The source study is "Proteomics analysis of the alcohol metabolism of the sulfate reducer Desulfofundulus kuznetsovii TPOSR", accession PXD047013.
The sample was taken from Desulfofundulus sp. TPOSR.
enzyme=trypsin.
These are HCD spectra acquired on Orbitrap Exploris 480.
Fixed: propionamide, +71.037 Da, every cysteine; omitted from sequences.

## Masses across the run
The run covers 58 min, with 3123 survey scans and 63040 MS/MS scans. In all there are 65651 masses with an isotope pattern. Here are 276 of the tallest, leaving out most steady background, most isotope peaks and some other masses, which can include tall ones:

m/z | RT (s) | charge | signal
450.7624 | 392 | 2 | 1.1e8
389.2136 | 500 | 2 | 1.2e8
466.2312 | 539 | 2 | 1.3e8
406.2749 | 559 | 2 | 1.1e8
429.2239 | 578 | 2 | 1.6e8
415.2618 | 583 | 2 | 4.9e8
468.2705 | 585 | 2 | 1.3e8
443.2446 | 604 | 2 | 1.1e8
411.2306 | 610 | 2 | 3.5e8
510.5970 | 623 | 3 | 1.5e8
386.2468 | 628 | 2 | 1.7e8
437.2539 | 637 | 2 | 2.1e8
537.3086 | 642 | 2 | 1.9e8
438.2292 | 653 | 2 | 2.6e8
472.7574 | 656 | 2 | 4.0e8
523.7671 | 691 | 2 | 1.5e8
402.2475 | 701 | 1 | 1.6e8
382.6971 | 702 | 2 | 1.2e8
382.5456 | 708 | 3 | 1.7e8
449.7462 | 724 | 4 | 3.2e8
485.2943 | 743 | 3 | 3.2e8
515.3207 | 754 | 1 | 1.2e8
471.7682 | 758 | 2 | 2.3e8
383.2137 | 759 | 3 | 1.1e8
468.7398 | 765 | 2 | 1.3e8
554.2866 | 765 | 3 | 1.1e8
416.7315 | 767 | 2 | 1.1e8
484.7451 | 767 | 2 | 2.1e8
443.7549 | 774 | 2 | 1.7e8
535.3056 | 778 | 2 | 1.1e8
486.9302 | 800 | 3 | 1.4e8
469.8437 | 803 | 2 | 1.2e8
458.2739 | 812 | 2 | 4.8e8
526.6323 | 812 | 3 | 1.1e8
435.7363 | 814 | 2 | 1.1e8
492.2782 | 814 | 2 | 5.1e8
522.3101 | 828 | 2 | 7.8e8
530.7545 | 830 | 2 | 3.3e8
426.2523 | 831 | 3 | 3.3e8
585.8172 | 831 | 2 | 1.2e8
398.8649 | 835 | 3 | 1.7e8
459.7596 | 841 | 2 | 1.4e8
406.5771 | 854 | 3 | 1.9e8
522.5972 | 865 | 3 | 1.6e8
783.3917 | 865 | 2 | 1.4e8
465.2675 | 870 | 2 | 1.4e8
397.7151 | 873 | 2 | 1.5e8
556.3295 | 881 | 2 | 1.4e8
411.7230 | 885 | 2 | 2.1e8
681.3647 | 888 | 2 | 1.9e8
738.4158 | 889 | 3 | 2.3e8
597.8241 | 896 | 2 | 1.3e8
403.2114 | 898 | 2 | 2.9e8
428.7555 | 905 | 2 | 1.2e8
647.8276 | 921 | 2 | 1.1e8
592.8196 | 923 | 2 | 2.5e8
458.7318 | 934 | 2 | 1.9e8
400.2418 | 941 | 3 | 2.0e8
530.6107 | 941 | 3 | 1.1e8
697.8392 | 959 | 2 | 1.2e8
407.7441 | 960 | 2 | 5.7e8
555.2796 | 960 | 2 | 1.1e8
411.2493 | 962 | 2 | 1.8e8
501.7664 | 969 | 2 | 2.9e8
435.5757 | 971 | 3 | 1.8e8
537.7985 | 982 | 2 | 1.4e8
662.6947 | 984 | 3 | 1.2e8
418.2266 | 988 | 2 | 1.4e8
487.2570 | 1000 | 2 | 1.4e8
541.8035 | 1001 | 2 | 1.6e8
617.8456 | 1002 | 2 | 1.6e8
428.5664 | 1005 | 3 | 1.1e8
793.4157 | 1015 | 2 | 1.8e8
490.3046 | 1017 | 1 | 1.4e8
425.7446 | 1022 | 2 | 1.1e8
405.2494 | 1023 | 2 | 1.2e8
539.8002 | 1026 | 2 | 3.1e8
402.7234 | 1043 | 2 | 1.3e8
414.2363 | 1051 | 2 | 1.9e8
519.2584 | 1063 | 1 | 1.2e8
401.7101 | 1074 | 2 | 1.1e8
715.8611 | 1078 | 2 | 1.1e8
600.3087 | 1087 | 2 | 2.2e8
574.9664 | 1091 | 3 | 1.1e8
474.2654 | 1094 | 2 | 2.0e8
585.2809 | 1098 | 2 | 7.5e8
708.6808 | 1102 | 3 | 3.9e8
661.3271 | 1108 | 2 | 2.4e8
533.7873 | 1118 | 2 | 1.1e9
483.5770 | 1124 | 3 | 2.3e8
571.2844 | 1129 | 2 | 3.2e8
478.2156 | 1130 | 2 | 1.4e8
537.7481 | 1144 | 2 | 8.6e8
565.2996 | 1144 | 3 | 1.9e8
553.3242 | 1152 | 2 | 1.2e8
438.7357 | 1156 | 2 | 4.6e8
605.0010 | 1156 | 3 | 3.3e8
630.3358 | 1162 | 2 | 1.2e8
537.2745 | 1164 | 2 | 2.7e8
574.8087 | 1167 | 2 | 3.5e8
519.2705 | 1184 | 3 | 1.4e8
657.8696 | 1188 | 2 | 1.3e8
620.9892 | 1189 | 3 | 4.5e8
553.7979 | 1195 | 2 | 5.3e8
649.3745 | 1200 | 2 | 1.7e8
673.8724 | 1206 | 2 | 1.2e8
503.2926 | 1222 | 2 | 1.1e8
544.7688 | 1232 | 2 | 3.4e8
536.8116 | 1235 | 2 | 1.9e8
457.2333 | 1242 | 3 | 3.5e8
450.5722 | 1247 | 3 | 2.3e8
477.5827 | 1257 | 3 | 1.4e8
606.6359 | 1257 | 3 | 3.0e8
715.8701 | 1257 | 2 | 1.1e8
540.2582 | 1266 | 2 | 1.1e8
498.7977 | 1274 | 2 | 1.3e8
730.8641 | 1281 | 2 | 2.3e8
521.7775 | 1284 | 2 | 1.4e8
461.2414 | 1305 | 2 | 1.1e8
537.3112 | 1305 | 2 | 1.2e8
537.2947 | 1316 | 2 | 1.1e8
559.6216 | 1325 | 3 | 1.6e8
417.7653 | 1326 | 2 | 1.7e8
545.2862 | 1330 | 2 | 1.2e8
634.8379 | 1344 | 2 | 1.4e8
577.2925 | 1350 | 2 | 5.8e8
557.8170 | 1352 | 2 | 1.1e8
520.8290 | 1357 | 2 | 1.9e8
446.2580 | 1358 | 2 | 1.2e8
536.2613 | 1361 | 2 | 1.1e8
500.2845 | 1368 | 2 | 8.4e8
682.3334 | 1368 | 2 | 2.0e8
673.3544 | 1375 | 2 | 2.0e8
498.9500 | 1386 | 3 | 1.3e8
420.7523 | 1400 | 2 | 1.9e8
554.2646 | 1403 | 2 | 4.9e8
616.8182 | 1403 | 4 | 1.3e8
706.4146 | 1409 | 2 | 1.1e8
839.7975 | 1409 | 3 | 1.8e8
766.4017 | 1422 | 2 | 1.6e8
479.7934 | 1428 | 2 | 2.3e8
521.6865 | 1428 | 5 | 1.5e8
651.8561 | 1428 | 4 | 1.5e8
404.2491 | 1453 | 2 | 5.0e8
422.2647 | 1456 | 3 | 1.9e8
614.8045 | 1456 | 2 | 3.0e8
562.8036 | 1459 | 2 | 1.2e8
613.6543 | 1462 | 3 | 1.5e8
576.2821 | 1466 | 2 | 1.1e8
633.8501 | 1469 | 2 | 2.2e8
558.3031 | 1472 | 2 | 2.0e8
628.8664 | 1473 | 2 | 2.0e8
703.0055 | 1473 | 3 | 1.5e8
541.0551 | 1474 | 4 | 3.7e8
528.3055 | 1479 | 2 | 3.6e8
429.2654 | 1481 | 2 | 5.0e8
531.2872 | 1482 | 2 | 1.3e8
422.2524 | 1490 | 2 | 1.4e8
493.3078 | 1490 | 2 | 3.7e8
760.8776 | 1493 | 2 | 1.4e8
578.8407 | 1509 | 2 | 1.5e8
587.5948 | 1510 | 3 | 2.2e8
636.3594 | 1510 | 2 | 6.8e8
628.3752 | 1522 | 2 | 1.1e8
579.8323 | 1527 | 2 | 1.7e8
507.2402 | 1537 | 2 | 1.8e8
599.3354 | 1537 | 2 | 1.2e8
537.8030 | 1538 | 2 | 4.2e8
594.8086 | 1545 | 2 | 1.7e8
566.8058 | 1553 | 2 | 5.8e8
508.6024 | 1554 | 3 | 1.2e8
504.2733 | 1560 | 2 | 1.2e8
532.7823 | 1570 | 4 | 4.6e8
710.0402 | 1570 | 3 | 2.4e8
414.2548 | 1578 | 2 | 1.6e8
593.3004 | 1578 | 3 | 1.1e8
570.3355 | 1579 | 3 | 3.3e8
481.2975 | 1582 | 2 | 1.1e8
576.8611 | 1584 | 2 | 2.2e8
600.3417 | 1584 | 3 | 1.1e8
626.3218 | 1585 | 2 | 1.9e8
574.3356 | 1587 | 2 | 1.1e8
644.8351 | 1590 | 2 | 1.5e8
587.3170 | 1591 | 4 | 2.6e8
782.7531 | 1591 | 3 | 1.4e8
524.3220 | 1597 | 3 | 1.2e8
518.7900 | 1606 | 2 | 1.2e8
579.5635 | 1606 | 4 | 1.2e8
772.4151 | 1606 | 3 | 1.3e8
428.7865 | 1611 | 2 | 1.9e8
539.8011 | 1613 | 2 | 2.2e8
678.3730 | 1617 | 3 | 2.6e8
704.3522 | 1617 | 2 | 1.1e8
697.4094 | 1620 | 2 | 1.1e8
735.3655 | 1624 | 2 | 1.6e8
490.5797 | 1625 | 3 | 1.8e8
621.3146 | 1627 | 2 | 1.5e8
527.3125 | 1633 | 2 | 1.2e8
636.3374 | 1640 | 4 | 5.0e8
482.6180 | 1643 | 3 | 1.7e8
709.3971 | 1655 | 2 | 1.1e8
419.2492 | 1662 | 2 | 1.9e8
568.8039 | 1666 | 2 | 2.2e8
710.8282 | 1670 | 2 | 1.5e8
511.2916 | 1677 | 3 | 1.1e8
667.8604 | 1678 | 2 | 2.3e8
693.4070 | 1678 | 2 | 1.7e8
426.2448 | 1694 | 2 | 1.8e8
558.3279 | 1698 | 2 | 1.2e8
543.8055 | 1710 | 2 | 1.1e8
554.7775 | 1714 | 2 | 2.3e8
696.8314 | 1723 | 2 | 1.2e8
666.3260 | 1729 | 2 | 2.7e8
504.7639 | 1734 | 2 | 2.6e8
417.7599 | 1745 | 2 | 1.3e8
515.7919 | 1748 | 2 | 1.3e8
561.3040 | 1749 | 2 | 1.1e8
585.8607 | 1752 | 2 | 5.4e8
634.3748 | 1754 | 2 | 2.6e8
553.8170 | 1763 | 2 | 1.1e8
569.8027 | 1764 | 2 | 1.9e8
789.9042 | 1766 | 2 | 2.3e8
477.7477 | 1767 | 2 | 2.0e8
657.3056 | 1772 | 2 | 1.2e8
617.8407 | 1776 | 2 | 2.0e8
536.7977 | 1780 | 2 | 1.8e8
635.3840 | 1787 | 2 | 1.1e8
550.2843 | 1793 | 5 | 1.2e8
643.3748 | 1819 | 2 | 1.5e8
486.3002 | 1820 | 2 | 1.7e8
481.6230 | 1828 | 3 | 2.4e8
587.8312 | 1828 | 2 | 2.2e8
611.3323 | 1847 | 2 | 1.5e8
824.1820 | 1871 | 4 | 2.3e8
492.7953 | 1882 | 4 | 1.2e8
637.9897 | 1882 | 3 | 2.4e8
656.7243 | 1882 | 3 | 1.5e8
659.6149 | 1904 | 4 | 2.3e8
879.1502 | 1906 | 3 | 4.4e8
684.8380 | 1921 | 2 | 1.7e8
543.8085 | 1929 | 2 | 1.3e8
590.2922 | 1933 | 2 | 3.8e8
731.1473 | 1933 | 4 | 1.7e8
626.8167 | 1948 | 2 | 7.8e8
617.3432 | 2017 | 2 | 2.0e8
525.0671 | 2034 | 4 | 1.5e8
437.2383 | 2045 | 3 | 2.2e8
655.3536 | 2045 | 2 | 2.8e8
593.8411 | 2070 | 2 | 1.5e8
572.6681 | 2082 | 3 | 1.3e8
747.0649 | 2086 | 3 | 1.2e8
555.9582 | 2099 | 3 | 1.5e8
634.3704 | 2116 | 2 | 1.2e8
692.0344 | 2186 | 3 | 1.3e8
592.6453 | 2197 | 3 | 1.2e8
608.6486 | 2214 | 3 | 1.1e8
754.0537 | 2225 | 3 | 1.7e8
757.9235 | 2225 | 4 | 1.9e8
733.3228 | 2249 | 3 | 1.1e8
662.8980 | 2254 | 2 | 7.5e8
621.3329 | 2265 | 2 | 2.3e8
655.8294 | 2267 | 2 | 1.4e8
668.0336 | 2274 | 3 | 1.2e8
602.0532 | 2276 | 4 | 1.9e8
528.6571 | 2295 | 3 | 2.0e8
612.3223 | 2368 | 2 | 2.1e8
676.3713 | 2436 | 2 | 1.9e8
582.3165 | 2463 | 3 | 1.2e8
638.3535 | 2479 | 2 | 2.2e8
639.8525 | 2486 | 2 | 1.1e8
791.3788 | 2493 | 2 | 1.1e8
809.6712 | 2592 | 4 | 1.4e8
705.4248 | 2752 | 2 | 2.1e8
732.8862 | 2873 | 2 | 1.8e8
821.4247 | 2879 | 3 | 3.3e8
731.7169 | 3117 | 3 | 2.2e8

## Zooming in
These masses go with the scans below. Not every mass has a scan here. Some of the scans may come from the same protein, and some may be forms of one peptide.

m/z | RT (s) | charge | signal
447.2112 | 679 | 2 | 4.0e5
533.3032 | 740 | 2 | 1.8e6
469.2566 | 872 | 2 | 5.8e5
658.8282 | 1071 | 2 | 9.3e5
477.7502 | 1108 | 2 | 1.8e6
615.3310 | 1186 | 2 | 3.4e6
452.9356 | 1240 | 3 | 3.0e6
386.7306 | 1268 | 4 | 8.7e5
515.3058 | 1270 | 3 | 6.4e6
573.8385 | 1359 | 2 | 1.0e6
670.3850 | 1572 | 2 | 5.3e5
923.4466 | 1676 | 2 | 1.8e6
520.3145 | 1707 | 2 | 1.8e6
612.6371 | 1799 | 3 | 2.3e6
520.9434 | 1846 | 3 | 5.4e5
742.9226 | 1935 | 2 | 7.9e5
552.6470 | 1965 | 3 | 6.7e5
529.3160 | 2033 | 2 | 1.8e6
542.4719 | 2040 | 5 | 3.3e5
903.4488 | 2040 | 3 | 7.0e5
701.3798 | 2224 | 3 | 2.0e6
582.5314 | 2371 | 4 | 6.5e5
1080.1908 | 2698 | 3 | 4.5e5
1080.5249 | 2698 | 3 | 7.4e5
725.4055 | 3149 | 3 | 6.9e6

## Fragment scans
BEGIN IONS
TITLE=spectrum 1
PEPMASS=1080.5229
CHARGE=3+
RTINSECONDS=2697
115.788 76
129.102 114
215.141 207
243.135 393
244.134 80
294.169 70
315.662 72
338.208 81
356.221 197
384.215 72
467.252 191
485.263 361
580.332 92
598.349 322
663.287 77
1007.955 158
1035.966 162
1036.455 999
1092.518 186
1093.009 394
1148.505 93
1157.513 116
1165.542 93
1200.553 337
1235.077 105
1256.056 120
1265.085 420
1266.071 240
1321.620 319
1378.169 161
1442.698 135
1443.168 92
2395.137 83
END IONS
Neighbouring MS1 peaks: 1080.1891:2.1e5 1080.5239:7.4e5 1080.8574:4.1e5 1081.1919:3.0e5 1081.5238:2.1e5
Peaks accounted for: a2 at 215.14 | b2 at 243.14 | b3-H2O at 338.21 | b3 at 356.22 | b4-H2O at 467.25 | b4 at 485.26 | b5-H2O at 580.33 | b5 at 598.35 | y18++ at 1007.96 | y19++ at 1036.46 | y20++ at 1093.01 | y10-NH3 at 1148.51 | y10 at 1165.54 | y22++ at 1200.55 | y23-H2O++ at 1256.06 | y23++ at 1265.09 | y24++ at 1321.62 | y25++ at 1378.17 | y26++ at 1442.70
Ranked matches:
1. EIIELLESQLGGTEGFETQKPMN(+0.98)MGEAMR	low, 50%
2. EIIELLESQ(+0.98)LGGTEGFETQKPMNMGEAMR	very low, 20%
3. EIIELLESQLGGTEGFETQ(+0.98)KPMNMGEAMR	very low, 10%
Protein: Uncharacterized protein (SAMN02745219_03191, A0A1M6LMI8, Desulfofundulus thermosubterraneus), if the peptide is right

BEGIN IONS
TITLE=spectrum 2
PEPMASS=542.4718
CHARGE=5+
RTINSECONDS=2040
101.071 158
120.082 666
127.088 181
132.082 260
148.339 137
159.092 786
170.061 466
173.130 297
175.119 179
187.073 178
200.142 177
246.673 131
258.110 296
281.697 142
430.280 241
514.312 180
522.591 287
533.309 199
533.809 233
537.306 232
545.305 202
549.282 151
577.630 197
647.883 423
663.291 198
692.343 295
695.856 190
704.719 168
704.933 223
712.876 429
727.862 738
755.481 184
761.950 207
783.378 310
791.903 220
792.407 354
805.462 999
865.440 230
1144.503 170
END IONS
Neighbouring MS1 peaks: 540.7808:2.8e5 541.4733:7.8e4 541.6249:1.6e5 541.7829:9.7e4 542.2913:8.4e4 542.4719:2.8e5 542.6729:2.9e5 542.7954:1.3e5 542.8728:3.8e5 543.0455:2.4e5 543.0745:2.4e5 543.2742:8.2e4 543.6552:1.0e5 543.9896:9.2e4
Peaks accounted for: immonium Q at 101.07 | immonium F at 120.08 | immonium W at 159.09 | y1 at 175.12 | int DAA at 258.11 | y4 at 430.28 | y5 at 545.31 | y12++ at 692.34 | y13++ at 727.86 | y14-NH3++ at 783.38 | y14++ at 791.90 | y14++ isotope at 792.41 | y15++ at 865.44
Ranked matches:
1. WLAHDGLWFQAVEREHGMDAAIR	fairly high, 90%
Protein: Cytosolic protein (GFC01_06780, A0A6N7IPJ2, Desulfofundulus thermobenzoicus)

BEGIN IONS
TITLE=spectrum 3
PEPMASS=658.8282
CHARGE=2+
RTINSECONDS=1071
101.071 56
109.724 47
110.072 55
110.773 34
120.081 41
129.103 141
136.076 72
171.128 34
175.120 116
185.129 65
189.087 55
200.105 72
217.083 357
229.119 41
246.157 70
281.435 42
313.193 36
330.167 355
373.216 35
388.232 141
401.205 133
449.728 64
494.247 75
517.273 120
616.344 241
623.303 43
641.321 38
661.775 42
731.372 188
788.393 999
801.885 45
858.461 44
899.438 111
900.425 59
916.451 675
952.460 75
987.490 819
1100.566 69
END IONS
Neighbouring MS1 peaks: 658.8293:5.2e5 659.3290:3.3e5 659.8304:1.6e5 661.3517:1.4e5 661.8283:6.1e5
Peaks accounted for: immonium Q at 101.07 | y1 at 175.12 | int IA at 185.13 | a2 at 189.09 | int AQ at 200.11 | b2 at 217.08 | int DI at 229.12 | y2 at 246.16 | b3 at 330.17 | y4 at 388.23 | b4 at 401.21 | y9-H2O++ at 449.73 | y10++ at 494.25 | y5 at 517.27 | y6 at 616.34 | y7 at 731.37 | y8 at 788.39 | y9 at 916.45 | y10 at 987.49 | y11 at 1100.57
Ranked matches:
1. TDIAQGDVEAAAR	high, 99%
Protein: Uncharacterized protein (SAMN02745219_03191, A0A1M6LMI8, Desulfofundulus thermosubterraneus)

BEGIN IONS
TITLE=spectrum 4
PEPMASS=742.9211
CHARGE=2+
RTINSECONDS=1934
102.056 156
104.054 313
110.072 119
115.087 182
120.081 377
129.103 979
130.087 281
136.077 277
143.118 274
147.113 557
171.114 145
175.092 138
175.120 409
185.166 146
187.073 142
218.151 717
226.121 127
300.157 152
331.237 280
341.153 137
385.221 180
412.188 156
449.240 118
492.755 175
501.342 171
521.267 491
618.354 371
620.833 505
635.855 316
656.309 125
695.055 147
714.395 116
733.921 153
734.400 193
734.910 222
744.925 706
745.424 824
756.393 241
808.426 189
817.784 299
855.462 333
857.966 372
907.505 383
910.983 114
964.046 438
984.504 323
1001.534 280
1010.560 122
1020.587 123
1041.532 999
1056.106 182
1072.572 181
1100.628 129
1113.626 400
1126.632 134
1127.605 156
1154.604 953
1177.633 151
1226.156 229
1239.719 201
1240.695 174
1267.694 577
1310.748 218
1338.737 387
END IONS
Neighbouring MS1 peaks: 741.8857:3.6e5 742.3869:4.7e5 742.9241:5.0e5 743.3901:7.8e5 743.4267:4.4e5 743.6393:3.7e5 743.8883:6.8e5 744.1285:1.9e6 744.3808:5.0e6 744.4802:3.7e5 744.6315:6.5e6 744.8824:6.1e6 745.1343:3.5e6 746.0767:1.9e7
Peaks accounted for: immonium E at 102.06 | y1-H2O at 129.10 | y1-NH3 at 130.09 | y1 at 147.11 | y2 at 218.15 | int EGL at 300.16 | y3 at 331.24 | b3 at 385.22 | b8++ at 492.76 | y5 at 501.34 | b9++ at 521.27 | precursor-H2O++ at 733.92 | b6 at 756.39 | b7 at 855.46 | b8 at 984.50 | b9 at 1041.53 | y10 at 1100.63 | b10 at 1154.60 | b11 at 1267.69 | b12 at 1338.74
Ranked matches:
1. RLDELEVEGLLAK	high, 99%
Protein: Uncharacterized protein (SAMN02745219_03191, A0A1M6LMI8, Desulfofundulus thermosubterraneus)

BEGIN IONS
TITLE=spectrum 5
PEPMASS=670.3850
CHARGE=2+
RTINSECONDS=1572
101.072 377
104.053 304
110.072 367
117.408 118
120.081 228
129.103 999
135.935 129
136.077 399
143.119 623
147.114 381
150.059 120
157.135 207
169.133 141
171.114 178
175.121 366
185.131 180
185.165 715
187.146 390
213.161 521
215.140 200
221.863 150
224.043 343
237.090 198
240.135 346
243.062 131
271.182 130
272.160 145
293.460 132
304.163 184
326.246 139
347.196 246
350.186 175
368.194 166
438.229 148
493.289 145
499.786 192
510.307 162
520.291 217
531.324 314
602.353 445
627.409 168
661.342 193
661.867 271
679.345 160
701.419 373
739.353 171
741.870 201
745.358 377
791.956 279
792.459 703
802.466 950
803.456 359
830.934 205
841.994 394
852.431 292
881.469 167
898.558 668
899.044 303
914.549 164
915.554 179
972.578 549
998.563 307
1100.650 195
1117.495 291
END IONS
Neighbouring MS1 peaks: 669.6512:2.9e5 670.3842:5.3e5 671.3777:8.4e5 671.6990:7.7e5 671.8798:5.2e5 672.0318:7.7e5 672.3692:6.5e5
Peaks accounted for: immonium Q at 101.07 | y1-H2O at 129.10 | y1 at 147.11 | b2 at 240.14 | int GLT at 272.16 | y3 at 347.20 | b3-H2O at 350.19 | b3 at 368.19 | b5-H2O at 520.29 | y5 at 531.32 | y6 at 602.35 | precursor-NH3++ at 661.87 | y7 at 701.42 | y8 at 802.47 | y9 at 915.55 | y10 at 972.58 | y11 at 1100.65
Ranked matches:
1. (-17.03)-QKQGLTVAALAEK	high, 99%
Protein: Predicted transcription factor, homolog of eukaryotic MBF1 (SAMN02745219_02118, A0A1M6HVD3, Desulfofundulus thermosubterraneus)

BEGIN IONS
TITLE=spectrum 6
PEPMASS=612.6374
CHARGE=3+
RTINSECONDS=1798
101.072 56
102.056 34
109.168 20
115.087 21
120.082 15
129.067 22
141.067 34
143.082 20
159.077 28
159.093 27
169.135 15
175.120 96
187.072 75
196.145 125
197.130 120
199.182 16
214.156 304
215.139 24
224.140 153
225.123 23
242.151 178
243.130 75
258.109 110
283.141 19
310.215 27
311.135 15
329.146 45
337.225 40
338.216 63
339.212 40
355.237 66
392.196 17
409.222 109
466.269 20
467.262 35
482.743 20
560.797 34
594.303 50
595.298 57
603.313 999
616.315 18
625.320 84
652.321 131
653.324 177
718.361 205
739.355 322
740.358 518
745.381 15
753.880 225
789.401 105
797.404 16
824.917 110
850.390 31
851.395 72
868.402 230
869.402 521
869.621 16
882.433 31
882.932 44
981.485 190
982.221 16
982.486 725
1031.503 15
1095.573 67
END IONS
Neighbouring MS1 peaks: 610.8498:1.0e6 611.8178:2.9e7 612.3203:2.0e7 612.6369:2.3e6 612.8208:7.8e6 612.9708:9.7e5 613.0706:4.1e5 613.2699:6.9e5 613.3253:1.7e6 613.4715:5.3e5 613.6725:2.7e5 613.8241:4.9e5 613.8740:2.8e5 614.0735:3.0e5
Peaks accounted for: immonium Q at 101.07 | immonium E at 102.06 | immonium F at 120.08 | a2 at 159.08 | immonium W at 159.09 | y1 at 175.12 | b2 at 187.07 | b3 at 258.11 | b4-H2O at 311.14 | b4 at 329.15 | y9++ at 560.80 | y10-H2O++ at 616.32 | y10++ at 625.32 | y11++ at 718.36 | y12++ at 753.88 | y13++ at 789.40 | y14++ at 824.92 | y15++ at 882.43 | y15++ isotope at 882.93
Ranked matches:
1. ADAAAWEQFTVNEARR isolated at M+1	high, 99%
Protein: Cytosolic protein (GFC01_06780, A0A6N7IPJ2, Desulfofundulus thermobenzoicus)

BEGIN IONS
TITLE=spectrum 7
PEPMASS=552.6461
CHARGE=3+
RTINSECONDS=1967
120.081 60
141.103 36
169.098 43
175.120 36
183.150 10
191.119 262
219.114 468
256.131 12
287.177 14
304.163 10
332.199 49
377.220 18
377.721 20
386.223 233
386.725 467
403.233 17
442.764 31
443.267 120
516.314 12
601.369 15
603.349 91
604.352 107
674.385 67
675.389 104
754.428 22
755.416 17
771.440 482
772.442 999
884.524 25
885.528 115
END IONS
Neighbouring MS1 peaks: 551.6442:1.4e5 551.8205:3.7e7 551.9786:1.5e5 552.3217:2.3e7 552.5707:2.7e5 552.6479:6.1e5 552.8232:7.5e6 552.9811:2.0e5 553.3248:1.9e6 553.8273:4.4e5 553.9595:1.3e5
Peaks accounted for: -
Ranked matches: unassigned
Some peaks fit a peptide that may have been co-isolated: AFLPASLVER, 2+, precursor 551.82. Ions: y1 at 175.12 | b2 at 219.11 | y2 at 304.16 | b3 at 332.20 | y3 at 403.23 | y4 at 516.31 | y5 at 603.35 | y6 at 674.39 | y7 at 771.44 | y8 at 884.52

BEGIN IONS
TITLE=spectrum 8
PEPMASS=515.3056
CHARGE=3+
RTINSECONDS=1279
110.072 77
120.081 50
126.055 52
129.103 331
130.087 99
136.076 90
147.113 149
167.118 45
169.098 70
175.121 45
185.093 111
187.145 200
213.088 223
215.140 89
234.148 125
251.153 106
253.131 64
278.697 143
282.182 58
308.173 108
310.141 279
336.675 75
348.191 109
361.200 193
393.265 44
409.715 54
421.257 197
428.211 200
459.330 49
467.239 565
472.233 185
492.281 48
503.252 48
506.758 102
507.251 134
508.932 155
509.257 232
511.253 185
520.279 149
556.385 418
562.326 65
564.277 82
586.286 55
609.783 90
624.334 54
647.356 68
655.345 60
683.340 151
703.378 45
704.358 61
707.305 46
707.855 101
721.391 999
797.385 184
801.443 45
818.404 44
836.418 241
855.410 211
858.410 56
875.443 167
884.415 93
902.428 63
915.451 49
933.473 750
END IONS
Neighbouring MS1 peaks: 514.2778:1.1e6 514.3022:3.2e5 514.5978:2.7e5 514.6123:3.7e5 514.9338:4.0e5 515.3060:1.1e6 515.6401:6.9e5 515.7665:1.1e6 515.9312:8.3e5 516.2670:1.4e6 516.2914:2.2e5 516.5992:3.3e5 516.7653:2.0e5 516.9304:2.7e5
Peaks accounted for: immonium H at 110.07 | y1-H2O at 129.10 | y1-NH3 at 130.09 | y1 at 147.11 | b2 at 251.15 | y5++ at 278.70 | b3 at 308.17 | a4 at 393.27 | b8++ at 409.72 | b4 at 421.26 | y4 at 459.33 | y5 at 556.39 | y11++ at 562.33 | b6 at 647.36 | b9-NH3 at 858.41 | b9 at 875.44
Ranked matches:
1. LHGIPENGGIPALKK	high, 99%
Protein: Cytosolic protein (GFC01_06780, A0A6N7IPJ2, Desulfofundulus thermobenzoicus)

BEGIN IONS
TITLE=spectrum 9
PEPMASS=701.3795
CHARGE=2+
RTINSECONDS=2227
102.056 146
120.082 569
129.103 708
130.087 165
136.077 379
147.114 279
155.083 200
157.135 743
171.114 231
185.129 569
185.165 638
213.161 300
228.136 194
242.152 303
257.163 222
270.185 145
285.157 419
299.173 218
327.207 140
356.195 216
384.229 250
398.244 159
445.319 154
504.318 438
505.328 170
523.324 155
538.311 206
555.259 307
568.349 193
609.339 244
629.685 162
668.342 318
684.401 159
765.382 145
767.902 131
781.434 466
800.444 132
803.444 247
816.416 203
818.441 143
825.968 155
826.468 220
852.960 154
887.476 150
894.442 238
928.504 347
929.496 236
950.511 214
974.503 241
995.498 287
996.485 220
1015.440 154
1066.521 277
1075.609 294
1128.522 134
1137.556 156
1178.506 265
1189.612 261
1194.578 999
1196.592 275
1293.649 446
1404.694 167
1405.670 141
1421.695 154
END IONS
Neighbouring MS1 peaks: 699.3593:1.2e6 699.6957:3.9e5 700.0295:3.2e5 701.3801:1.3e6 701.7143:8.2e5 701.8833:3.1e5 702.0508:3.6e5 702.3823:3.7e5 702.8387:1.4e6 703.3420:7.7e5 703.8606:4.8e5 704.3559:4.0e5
Peaks accounted for: immonium F at 120.08 | y1-H2O at 129.10 | y1-NH3 at 130.09 | immonium Y at 136.08 | y1 at 147.11 | a2 at 185.17 | b2 at 213.16 | b3 at 327.21 | y4 at 538.31 | y7 at 887.48 | y8 at 974.50 | y10 at 1189.61
Ranked matches:
1. VLNTSVSYFLMK	medium, 80%
Protein: Predicted transcription factor, homolog of eukaryotic MBF1 (SAMN02745219_02118, A0A1M6HVD3, Desulfofundulus thermosubterraneus), if the peptide is right
Another precursor seems to contribute: LAGGVAVIQVGAATETEMKEK, 3+, precursor 701.38. Ions: b2 at 185.13 | b3 at 242.15 | b4 at 299.17 | b5 at 398.24 | b7 at 568.35 | y9 at 1066.52 | y10 at 1137.56 | y11 at 1194.58 | y12 at 1293.65

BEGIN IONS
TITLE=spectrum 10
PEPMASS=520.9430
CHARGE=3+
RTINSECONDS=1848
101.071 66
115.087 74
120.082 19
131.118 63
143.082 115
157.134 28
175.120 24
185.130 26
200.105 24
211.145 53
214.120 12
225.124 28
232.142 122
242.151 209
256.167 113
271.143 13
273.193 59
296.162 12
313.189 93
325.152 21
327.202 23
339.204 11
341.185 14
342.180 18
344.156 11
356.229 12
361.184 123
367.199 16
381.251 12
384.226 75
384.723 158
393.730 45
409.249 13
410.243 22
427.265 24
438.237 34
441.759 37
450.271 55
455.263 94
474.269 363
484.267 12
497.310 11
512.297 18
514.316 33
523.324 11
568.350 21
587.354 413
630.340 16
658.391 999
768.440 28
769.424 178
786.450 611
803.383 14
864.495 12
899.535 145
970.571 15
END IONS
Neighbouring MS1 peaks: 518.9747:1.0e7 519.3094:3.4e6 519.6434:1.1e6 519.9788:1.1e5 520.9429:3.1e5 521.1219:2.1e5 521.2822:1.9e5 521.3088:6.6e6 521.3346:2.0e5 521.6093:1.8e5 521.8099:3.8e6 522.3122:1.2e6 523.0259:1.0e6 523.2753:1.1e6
Peaks accounted for: -
Ranked matches: no peptide assigned
Some peaks fit a peptide that may have been co-isolated: AALQAILEGR, 2+, precursor 521.31. Ions: b2 at 143.08 | y1 at 175.12 | y2 at 232.14 | b3 at 256.17 | y3 at 361.18 | b4 at 384.23 | b5 at 455.26 | y4 at 474.27 | b6 at 568.35 | y5 at 587.35 | y6 at 658.39 | y7 at 786.45 | y8 at 899.54 | y9 at 970.57

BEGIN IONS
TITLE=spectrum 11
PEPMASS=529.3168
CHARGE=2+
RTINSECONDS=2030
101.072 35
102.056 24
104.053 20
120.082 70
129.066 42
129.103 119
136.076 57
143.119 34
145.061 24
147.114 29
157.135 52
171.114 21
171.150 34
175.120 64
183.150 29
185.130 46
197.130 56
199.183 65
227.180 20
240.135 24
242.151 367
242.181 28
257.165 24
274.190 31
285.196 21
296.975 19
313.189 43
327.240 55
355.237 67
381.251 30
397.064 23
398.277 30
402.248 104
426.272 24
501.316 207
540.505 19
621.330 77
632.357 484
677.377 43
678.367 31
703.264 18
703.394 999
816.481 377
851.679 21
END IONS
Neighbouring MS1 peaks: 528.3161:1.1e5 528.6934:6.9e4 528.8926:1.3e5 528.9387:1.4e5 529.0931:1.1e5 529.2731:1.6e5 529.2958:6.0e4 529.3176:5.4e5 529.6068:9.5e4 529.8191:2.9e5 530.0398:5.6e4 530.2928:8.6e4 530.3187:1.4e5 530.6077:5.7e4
Peaks accounted for: a2 at 101.07 | immonium M at 104.05 | b2 at 129.07 | int GL-CO at 143.12 | int LA-CO at 157.14 | int GL at 171.11 | y1 at 175.12 | int LA at 185.13 | b3 at 242.15 | y2-NH3 at 257.17 | y2 at 274.19 | a4 at 327.24 | b4 at 355.24 | a5 at 398.28 | y3 at 402.25 | b5 at 426.27 | y4 at 501.32 | y5 at 632.36 | y6 at 703.39 | y7 at 816.48
Ranked matches:
1. AGLLAMVQVR	high, 99%
Protein: Uncharacterized protein (SAMN02745219_02174, A0A1M6I145, Desulfofundulus thermosubterraneus)

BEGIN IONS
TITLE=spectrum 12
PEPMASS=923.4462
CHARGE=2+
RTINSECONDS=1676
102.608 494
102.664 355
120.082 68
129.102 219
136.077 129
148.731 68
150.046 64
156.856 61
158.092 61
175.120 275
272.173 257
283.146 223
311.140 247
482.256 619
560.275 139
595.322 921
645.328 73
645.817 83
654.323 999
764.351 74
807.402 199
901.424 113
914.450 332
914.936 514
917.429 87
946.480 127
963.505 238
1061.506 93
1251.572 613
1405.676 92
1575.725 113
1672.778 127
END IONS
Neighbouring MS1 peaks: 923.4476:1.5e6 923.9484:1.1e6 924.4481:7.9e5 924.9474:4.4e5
Peaks accounted for: immonium F at 120.08 | immonium Y at 136.08 | y1-NH3 at 158.09 | y1 at 175.12 | a2 at 283.15 | b2 at 311.14 | y8++ at 482.26 | y5 at 595.32 | y11++ at 654.32 | y7 at 807.40 | precursor-NH3++ at 914.94 | y8-NH3 at 946.48 | y8 at 963.51 | y9-NH3 at 1061.51 | b10 at 1251.57
Ranked matches:
1. YFLDQTDRPDSLGYR	fairly high, 90%
Protein: Predicted transcription factor, homolog of eukaryotic MBF1 (SAMN02745219_02118, A0A1M6HVD3, Desulfofundulus thermosubterraneus)

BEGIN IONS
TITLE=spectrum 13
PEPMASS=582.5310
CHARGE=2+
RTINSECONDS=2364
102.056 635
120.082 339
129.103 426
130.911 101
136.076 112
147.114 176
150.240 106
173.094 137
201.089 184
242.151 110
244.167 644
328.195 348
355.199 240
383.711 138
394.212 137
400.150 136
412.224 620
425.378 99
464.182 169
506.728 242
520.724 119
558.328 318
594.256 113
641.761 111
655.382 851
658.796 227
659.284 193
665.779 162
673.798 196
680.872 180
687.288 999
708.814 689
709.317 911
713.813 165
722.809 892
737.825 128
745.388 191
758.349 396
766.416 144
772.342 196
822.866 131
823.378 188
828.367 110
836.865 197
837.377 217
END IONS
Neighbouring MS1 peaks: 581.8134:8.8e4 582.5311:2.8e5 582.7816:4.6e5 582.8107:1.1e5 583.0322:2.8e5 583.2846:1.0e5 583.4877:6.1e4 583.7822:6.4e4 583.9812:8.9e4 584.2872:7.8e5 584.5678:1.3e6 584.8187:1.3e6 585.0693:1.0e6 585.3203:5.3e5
Peaks accounted for: -
Ranked matches: no peptide assigned

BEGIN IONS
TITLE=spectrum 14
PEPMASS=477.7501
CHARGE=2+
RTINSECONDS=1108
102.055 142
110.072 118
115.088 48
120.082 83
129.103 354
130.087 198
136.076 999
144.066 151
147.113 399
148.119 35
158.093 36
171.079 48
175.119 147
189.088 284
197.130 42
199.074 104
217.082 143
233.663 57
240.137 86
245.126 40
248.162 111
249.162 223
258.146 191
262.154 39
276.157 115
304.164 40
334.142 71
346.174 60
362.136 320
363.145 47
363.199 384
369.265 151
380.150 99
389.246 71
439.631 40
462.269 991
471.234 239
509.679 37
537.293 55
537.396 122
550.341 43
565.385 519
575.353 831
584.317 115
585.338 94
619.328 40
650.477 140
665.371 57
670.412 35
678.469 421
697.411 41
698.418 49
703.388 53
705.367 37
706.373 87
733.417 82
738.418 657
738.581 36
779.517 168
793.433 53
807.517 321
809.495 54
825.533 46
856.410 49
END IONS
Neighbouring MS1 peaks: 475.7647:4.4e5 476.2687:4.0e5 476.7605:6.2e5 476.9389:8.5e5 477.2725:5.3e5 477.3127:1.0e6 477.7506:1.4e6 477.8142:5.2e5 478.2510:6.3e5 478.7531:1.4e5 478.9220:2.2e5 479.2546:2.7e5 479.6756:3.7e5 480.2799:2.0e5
Peaks accounted for: immonium Y at 136.08 | y1-NH3 at 158.09 | y1 at 175.12 | a2 at 189.09 | b2-H2O at 199.07 | b2 at 217.08 | y2-NH3 at 245.13 | y2 at 262.15 | y3-NH3 at 346.17 | b3-H2O at 362.14 | y3 at 363.20 | b3 at 380.15 | y4 at 462.27 | y5 at 575.35 | y6 at 738.42
Ranked matches:
1. DTYLVTSR	high, 99%
Protein: Uncharacterized protein (SAMN02745219_02174, A0A1M6I145, Desulfofundulus thermosubterraneus)

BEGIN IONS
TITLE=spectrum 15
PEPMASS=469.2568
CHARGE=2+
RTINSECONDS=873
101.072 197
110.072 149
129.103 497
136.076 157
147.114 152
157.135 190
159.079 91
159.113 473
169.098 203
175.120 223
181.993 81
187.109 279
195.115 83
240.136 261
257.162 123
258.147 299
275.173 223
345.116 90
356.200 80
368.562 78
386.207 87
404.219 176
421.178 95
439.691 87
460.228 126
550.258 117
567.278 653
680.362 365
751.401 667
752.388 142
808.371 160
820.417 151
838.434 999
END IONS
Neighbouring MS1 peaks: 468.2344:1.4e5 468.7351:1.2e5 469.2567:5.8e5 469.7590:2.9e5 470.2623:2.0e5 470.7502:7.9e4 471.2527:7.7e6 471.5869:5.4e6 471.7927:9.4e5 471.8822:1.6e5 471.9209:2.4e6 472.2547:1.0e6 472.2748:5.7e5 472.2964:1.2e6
Peaks accounted for: immonium Q at 101.07 | y1-H2O at 129.10 | immonium Y at 136.08 | y1 at 147.11 | int SA at 159.08 | a2 at 159.11 | b2-H2O at 169.10 | b2 at 187.11 | b3-H2O at 240.14 | y2-H2O at 257.16 | b3 at 258.15 | y2 at 275.17 | y3-H2O at 386.21 | y3 at 404.22 | y4-NH3 at 550.26 | y4 at 567.28 | y5 at 680.36 | y6 at 751.40 | y7-H2O at 820.42 | y7 at 838.43
Ranked matches:
1. VSAIYEQK	high, 99%
Protein: Uncharacterized protein (SAMN02745219_03191, A0A1M6LMI8, Desulfofundulus thermosubterraneus)

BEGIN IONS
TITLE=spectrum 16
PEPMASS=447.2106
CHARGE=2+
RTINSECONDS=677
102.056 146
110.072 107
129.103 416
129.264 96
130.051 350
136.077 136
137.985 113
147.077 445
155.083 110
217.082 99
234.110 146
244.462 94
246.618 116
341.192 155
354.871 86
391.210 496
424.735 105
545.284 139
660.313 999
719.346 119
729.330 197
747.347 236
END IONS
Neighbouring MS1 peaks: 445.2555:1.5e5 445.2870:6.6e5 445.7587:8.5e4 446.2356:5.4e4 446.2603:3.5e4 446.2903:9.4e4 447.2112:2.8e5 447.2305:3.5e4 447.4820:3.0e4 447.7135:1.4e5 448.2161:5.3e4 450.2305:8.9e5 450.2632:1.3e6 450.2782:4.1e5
Peaks accounted for: y1-NH3 at 130.05 | y1 at 147.08 | int PG at 155.08 | y2-NH3 at 217.08 | y2 at 234.11 | b3 at 391.21 | b5 at 545.28 | b6 at 660.31 | a7 at 719.35 | b7-H2O at 729.33 | b7 at 747.35
Ranked matches:
1. RFSPGDSQ	high, 99%
Protein: Uncharacterized protein (SAMN02745219_02174, A0A1M6I145, Desulfofundulus thermosubterraneus)

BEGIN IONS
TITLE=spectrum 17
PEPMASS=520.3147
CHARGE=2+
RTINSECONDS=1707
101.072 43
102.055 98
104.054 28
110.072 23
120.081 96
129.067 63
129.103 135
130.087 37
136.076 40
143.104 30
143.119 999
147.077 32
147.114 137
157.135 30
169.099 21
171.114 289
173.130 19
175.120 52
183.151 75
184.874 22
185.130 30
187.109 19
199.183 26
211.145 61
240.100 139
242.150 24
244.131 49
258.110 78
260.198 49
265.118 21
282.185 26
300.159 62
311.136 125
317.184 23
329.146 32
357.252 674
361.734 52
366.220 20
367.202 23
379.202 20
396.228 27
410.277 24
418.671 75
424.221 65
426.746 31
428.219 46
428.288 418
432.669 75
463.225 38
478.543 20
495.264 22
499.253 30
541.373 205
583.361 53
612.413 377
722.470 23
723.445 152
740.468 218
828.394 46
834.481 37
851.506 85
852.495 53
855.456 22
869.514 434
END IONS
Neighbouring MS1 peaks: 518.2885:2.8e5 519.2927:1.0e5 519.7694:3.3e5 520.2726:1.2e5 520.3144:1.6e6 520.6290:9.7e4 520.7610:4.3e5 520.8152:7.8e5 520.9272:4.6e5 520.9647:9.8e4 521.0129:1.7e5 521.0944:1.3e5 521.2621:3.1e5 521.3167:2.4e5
Peaks accounted for: immonium Q at 101.07 | immonium E at 102.06 | y1-H2O at 129.10 | y1-NH3 at 130.09 | a2 at 143.12 | y1 at 147.11 | int AL-CO at 157.14 | int AP at 169.10 | b2 at 171.11 | int PL-CO at 183.15 | int AL at 185.13 | int PL at 211.15 | int EQ-H2O at 240.10 | int EQ at 258.11 | y2 at 260.20 | int LAP at 282.19 | b3 at 300.16 | int EQA-H2O at 311.14 | int EQA at 329.15 | y3 at 357.25 | y4-H2O at 410.28 | y8-NH3++ at 426.75 | b4 at 428.22 | y4 at 428.29 | b5 at 499.25 | y5 at 541.37 | y6 at 612.41 | y7-NH3 at 723.45 | y7 at 740.47 | y8-H2O at 851.51 | y8-NH3 at 852.50 | y8 at 869.51
Ranked matches:
1. GIEQALAPLK	high, 99%
Protein: Uncharacterized protein (SAMN02745219_02174, A0A1M6I145, Desulfofundulus thermosubterraneus)

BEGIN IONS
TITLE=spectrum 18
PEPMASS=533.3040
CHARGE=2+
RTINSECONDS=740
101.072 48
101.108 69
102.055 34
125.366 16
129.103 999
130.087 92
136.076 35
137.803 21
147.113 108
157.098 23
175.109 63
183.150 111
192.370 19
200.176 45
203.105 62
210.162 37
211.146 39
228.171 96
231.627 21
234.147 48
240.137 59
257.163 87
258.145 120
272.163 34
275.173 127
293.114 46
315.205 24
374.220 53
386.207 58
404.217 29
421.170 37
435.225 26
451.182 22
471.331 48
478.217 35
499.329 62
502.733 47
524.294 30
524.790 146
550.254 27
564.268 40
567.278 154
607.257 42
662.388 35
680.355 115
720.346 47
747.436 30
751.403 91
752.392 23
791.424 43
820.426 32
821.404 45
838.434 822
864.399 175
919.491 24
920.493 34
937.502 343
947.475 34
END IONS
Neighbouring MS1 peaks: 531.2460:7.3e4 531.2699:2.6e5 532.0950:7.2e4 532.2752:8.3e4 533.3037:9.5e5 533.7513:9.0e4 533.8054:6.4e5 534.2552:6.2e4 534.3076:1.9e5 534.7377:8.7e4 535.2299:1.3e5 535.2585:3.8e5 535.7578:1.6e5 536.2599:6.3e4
Compared with scan 15, this peptide measures about 128.09 Da heavier. Recurring here: scan 15's y1, y2, y3, y4, y5, y6 and y7. Moved by the same mass: scan 15's b2 to 315.21 (b3 here).
Peaks accounted for: immonium Q at 101.07 | a1 at 101.11 | immonium E at 102.06 | y1-H2O at 129.10 | y1-NH3 at 130.09 | immonium Y at 136.08 | y1 at 147.11 | a2 at 200.18 | b2-H2O at 210.16 | b2-NH3 at 211.15 | b2 at 228.17 | y2-H2O at 257.16 | y2-NH3 at 258.15 | int SAI at 272.16 | y2 at 275.17 | int YE at 293.11 | b3 at 315.21 | y3-H2O at 386.21 | y3 at 404.22 | int YEQ at 421.17 | int SAIY at 435.23 | a5 at 471.33 | b5 at 499.33 | precursor-H2O++ at 524.29 | precursor-NH3++ at 524.79 | y4-NH3 at 550.25 | y4 at 567.28 | b6 at 662.39 | y5 at 680.36 | y6 at 751.40 | b7 at 791.42 | y7-H2O at 820.43 | y7-NH3 at 821.40 | y7 at 838.43 | b8 at 919.49 | y8 at 937.50
Ranked matches:
1. KVSAIYEQK	high, 99%
Protein: Uncharacterized protein (SAMN02745219_03191, A0A1M6LMI8, Desulfofundulus thermosubterraneus)

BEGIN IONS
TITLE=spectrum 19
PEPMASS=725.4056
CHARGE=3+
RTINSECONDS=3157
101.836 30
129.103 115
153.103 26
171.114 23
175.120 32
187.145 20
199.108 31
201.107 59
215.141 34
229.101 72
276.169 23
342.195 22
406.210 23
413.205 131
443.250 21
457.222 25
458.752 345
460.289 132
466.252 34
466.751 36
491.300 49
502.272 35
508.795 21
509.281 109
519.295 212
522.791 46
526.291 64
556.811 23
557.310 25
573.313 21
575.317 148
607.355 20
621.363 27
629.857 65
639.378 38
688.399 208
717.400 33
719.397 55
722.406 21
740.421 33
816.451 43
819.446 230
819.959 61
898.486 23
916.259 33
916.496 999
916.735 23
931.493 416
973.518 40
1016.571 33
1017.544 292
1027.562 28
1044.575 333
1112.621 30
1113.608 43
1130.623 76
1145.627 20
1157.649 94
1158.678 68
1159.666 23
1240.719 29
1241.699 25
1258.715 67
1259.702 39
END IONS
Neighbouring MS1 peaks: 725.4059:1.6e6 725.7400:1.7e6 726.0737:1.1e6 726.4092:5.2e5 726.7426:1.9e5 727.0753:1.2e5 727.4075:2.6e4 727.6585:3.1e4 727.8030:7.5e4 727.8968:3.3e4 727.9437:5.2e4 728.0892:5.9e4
Peaks accounted for: -
Ranked matches: not identified

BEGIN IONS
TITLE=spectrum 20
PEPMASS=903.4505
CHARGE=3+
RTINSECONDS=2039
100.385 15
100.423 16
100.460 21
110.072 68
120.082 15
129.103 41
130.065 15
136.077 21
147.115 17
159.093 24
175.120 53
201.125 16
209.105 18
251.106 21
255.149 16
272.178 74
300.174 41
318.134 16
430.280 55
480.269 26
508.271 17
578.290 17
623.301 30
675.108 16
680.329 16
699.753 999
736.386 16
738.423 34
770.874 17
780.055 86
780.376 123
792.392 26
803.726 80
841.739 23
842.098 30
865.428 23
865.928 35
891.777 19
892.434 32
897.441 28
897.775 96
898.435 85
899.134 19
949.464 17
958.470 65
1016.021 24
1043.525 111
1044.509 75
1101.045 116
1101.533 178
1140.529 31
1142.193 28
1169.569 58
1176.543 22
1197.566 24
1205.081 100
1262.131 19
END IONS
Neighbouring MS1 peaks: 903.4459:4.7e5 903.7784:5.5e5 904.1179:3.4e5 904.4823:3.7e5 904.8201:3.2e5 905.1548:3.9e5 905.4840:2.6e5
The same neutral mass as scan 2, in a different charge state and at about the same time. Shared peaks include scan 2's y1, y4 and y15++.
Peaks accounted for: immonium H at 110.07 | immonium F at 120.08 | immonium W at 159.09 | y1 at 175.12 | a2 at 272.18 | b2 at 300.17 | y4 at 430.28 | b4 at 508.27 | y10++ at 578.29 | b5 at 623.30 | b6 at 680.33 | y21+++ at 803.73 | y15++ at 865.43 | y15++ isotope at 865.93 | precursor-H2O+++ at 897.44 | precursor-NH3+++ at 897.78 | y16-H2O++ at 949.46 | y16++ at 958.47 | y18++ at 1043.53 | y19++ at 1101.05 | y20++ at 1169.57 | y21++ at 1205.08
Ranked matches:
1. WLAHDGLWFQAVEREHGMDAAIR	fairly high, 90%
Protein: Cytosolic protein (GFC01_06780, A0A6N7IPJ2, Desulfofundulus thermobenzoicus)

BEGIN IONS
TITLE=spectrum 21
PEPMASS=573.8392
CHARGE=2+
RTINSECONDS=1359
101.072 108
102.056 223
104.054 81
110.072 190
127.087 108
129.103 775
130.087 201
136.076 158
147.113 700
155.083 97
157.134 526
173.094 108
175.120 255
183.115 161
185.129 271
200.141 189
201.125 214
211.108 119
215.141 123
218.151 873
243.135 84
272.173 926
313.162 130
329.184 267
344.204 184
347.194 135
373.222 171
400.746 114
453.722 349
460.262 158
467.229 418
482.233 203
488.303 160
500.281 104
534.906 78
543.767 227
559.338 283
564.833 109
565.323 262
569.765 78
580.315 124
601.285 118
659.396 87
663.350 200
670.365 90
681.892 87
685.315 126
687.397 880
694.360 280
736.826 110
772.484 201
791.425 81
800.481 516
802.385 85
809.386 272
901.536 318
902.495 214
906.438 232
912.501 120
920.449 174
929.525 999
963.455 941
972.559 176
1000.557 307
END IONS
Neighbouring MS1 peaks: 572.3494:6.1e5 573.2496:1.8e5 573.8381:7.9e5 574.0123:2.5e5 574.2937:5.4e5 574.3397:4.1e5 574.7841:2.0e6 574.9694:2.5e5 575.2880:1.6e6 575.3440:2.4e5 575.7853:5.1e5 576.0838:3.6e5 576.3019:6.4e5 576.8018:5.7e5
Peaks accounted for: immonium Q at 101.07 | immonium E at 102.06 | y1-H2O at 129.10 | y1-NH3 at 130.09 | y1 at 147.11 | int IA-CO at 157.13 | int IA at 185.13 | y2-H2O at 200.14 | y2-NH3 at 201.13 | int LE-CO at 215.14 | y2 at 218.15 | int LE at 243.14 | y3-H2O at 329.18 | b6++ at 344.20 | y3 at 347.19 | b7++ at 400.75 | b4 at 488.30 | b5 at 559.34 | precursor-H2O++ at 564.83 | precursor-NH3++ at 565.32 | b6-NH3 at 670.37 | b6 at 687.40 | a7 at 772.48 | b7 at 800.48 | y8-NH3 at 902.50 | b8-NH3 at 912.50 | b8 at 929.53 | y9-H2O at 972.56 | b9 at 1000.56
Ranked matches:
1. RAFIAQLEAK	fairly high, 95%
Protein: Uncharacterized protein (SAMN02745219_03191, A0A1M6LMI8, Desulfofundulus thermosubterraneus)

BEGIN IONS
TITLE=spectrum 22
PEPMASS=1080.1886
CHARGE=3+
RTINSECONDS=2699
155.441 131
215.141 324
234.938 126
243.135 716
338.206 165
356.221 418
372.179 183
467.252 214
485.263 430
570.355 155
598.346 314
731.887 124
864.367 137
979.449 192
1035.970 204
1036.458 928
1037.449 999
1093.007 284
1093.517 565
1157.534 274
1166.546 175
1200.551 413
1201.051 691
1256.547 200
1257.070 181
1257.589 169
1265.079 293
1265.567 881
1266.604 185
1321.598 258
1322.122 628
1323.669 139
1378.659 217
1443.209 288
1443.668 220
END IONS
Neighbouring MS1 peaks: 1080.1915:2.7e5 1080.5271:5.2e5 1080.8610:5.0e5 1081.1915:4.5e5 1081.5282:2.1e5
Peaks accounted for: a2 at 215.14 | b2 at 243.14 | b3-H2O at 338.21 | b3 at 356.22 | b4-H2O at 467.25 | b4 at 485.26 | a5 at 570.36 | b5 at 598.35 | y19++ at 1035.97 | y9 at 1036.46
Ranked matches:
1. EIIELLESQLGGTEGFETQKPMNMGEAMR	low, 60%
Protein: Uncharacterized protein (SAMN02745219_03191, A0A1M6LMI8, Desulfofundulus thermosubterraneus), if the peptide is right

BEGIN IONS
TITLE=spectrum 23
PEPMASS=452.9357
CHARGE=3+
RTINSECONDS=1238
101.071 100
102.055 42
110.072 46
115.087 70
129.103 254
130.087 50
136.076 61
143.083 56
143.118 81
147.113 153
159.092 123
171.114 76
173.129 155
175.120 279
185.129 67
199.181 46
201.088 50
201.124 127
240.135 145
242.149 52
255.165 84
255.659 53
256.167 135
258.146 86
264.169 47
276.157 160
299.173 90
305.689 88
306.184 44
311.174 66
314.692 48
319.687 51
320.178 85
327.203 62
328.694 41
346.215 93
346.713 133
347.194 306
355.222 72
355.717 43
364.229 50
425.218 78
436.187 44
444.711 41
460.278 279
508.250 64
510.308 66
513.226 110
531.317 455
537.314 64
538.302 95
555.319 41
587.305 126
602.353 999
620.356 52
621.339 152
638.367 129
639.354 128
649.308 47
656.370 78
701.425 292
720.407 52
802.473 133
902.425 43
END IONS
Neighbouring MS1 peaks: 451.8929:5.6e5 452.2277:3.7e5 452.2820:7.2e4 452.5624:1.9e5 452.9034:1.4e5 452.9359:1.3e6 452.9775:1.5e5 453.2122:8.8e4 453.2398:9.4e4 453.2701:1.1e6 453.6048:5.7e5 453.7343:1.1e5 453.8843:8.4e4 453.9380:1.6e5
Compared with scan 5, the neutral mass is about 17.03 Da heavier. Shared peaks include scan 5's y1, y3, y5, y6, y7 and y8.
Peaks accounted for: a1 at 101.07 | immonium E at 102.06 | int AA-CO at 115.09 | y1-H2O at 129.10 | y1-NH3 at 130.09 | int AA at 143.08 | int GL-CO at 143.12 | y1 at 147.11 | int GL at 171.11 | int TV-CO at 173.13 | int AL at 185.13 | int AE at 201.09 | int TV at 201.12 | b2-NH3 at 240.14 | int VAA at 242.15 | int AAL at 256.17 | y2-H2O at 258.15 | y2 at 276.16 | int QGL at 299.17 | b6-H2O++ at 319.69 | b6-NH3++ at 320.18 | int AALA at 327.20 | b6++ at 328.69 | y3 at 347.19 | b4-NH3 at 425.22 | y4 at 460.28 | y5 at 531.32 | b5-H2O at 537.31 | b5-NH3 at 538.30 | y6 at 602.35 | b6-H2O at 638.37 | b6-NH3 at 639.35 | b6 at 656.37 | y7 at 701.43 | y8 at 802.47
Ranked matches:
1. QKQGLTVAALAEK	high, 99%
Protein: Predicted transcription factor, homolog of eukaryotic MBF1 (SAMN02745219_02118, A0A1M6HVD3, Desulfofundulus thermosubterraneus)

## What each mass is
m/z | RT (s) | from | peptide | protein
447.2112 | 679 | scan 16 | RFSPGDSQ | Uncharacterized protein (A0A1M6I145)
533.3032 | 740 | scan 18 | KVSAIYEQK | Uncharacterized protein (A0A1M6LMI8)
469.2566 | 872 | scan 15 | VSAIYEQK | Uncharacterized protein (A0A1M6LMI8)
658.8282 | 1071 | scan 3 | TDIAQGDVEAAAR | Uncharacterized protein (A0A1M6LMI8)
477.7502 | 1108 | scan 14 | DTYLVTSR | Uncharacterized protein (A0A1M6I145)
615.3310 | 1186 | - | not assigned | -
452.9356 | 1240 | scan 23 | QKQGLTVAALAEK | Predicted transcription factor, homolog of eukaryotic MBF1 (A0A1M6HVD3)
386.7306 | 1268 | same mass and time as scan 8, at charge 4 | LHGIPENGGIPALKK | Cytosolic protein (A0A6N7IPJ2)
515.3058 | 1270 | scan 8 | LHGIPENGGIPALKK | Cytosolic protein (A0A6N7IPJ2)
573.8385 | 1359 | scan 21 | RAFIAQLEAK | Uncharacterized protein (A0A1M6LMI8)
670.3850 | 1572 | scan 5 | (-17.03)-QKQGLTVAALAEK | Predicted transcription factor, homolog of eukaryotic MBF1 (A0A1M6HVD3)
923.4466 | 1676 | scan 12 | YFLDQTDRPDSLGYR | Predicted transcription factor, homolog of eukaryotic MBF1 (A0A1M6HVD3)
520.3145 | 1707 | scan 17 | GIEQALAPLK | Uncharacterized protein (A0A1M6I145)
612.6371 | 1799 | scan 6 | ADAAAWEQFTVNEARR isolated at M+1 | Cytosolic protein (A0A6N7IPJ2)
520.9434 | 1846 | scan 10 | not assigned | -
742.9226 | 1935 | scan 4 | RLDELEVEGLLAK | Uncharacterized protein (A0A1M6LMI8)
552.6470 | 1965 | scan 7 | not assigned | -
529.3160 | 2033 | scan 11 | AGLLAMVQVR | Uncharacterized protein (A0A1M6I145)
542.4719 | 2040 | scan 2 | WLAHDGLWFQAVEREHGMDAAIR | Cytosolic protein (A0A6N7IPJ2)
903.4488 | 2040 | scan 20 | WLAHDGLWFQAVEREHGMDAAIR | Cytosolic protein (A0A6N7IPJ2)
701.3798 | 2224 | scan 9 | VLNTSVSYFLMK (uncertain) | Predicted transcription factor, homolog of eukaryotic MBF1 (A0A1M6HVD3), if the peptide is right
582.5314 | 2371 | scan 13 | not assigned | -
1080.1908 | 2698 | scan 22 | EIIELLESQLGGTEGFETQKPMNMGEAMR (uncertain) | Uncharacterized protein (A0A1M6LMI8), if the peptide is right
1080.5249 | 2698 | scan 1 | EIIELLESQLGGTEGFETQKPMN(+0.98)MGEAMR (uncertain) | Uncharacterized protein (A0A1M6LMI8), if the peptide is right
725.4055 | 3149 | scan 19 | not assigned | -

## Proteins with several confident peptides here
- Scans 2, 6, 8 and 20: 3 peptides of Cytosolic protein (GFC01_06780, A0A6N7IPJ2, Desulfofundulus thermobenzoicus). These scans cover residues 24-62 and 66-80 of its 170 residues.
- Scans 3, 4, 15, 18 and 21: 5 peptides of Uncharacterized protein (SAMN02745219_03191, A0A1M6LMI8, Desulfofundulus thermosubterraneus). These scans cover residues 229-237, 580-589, 1202-1214 and 1397-1409 of its 1442 residues. Scans 1 and 22 may belong here too.
- Scans 5, 12 and 23: 2 peptides of Predicted transcription factor, homolog of eukaryotic MBF1 (SAMN02745219_02118, A0A1M6HVD3, Desulfofundulus thermosubterraneus). These scans cover residues 127-141 and 147-159 of its 255 residues. Scan 9 may belong here too.
- Scans 11, 14, 16 and 17: 4 peptides of Uncharacterized protein (SAMN02745219_02174, A0A1M6I145, Desulfofundulus thermosubterraneus). These scans cover residues 118-125, 182-191, 200-209 and 637-644 of its 644 residues.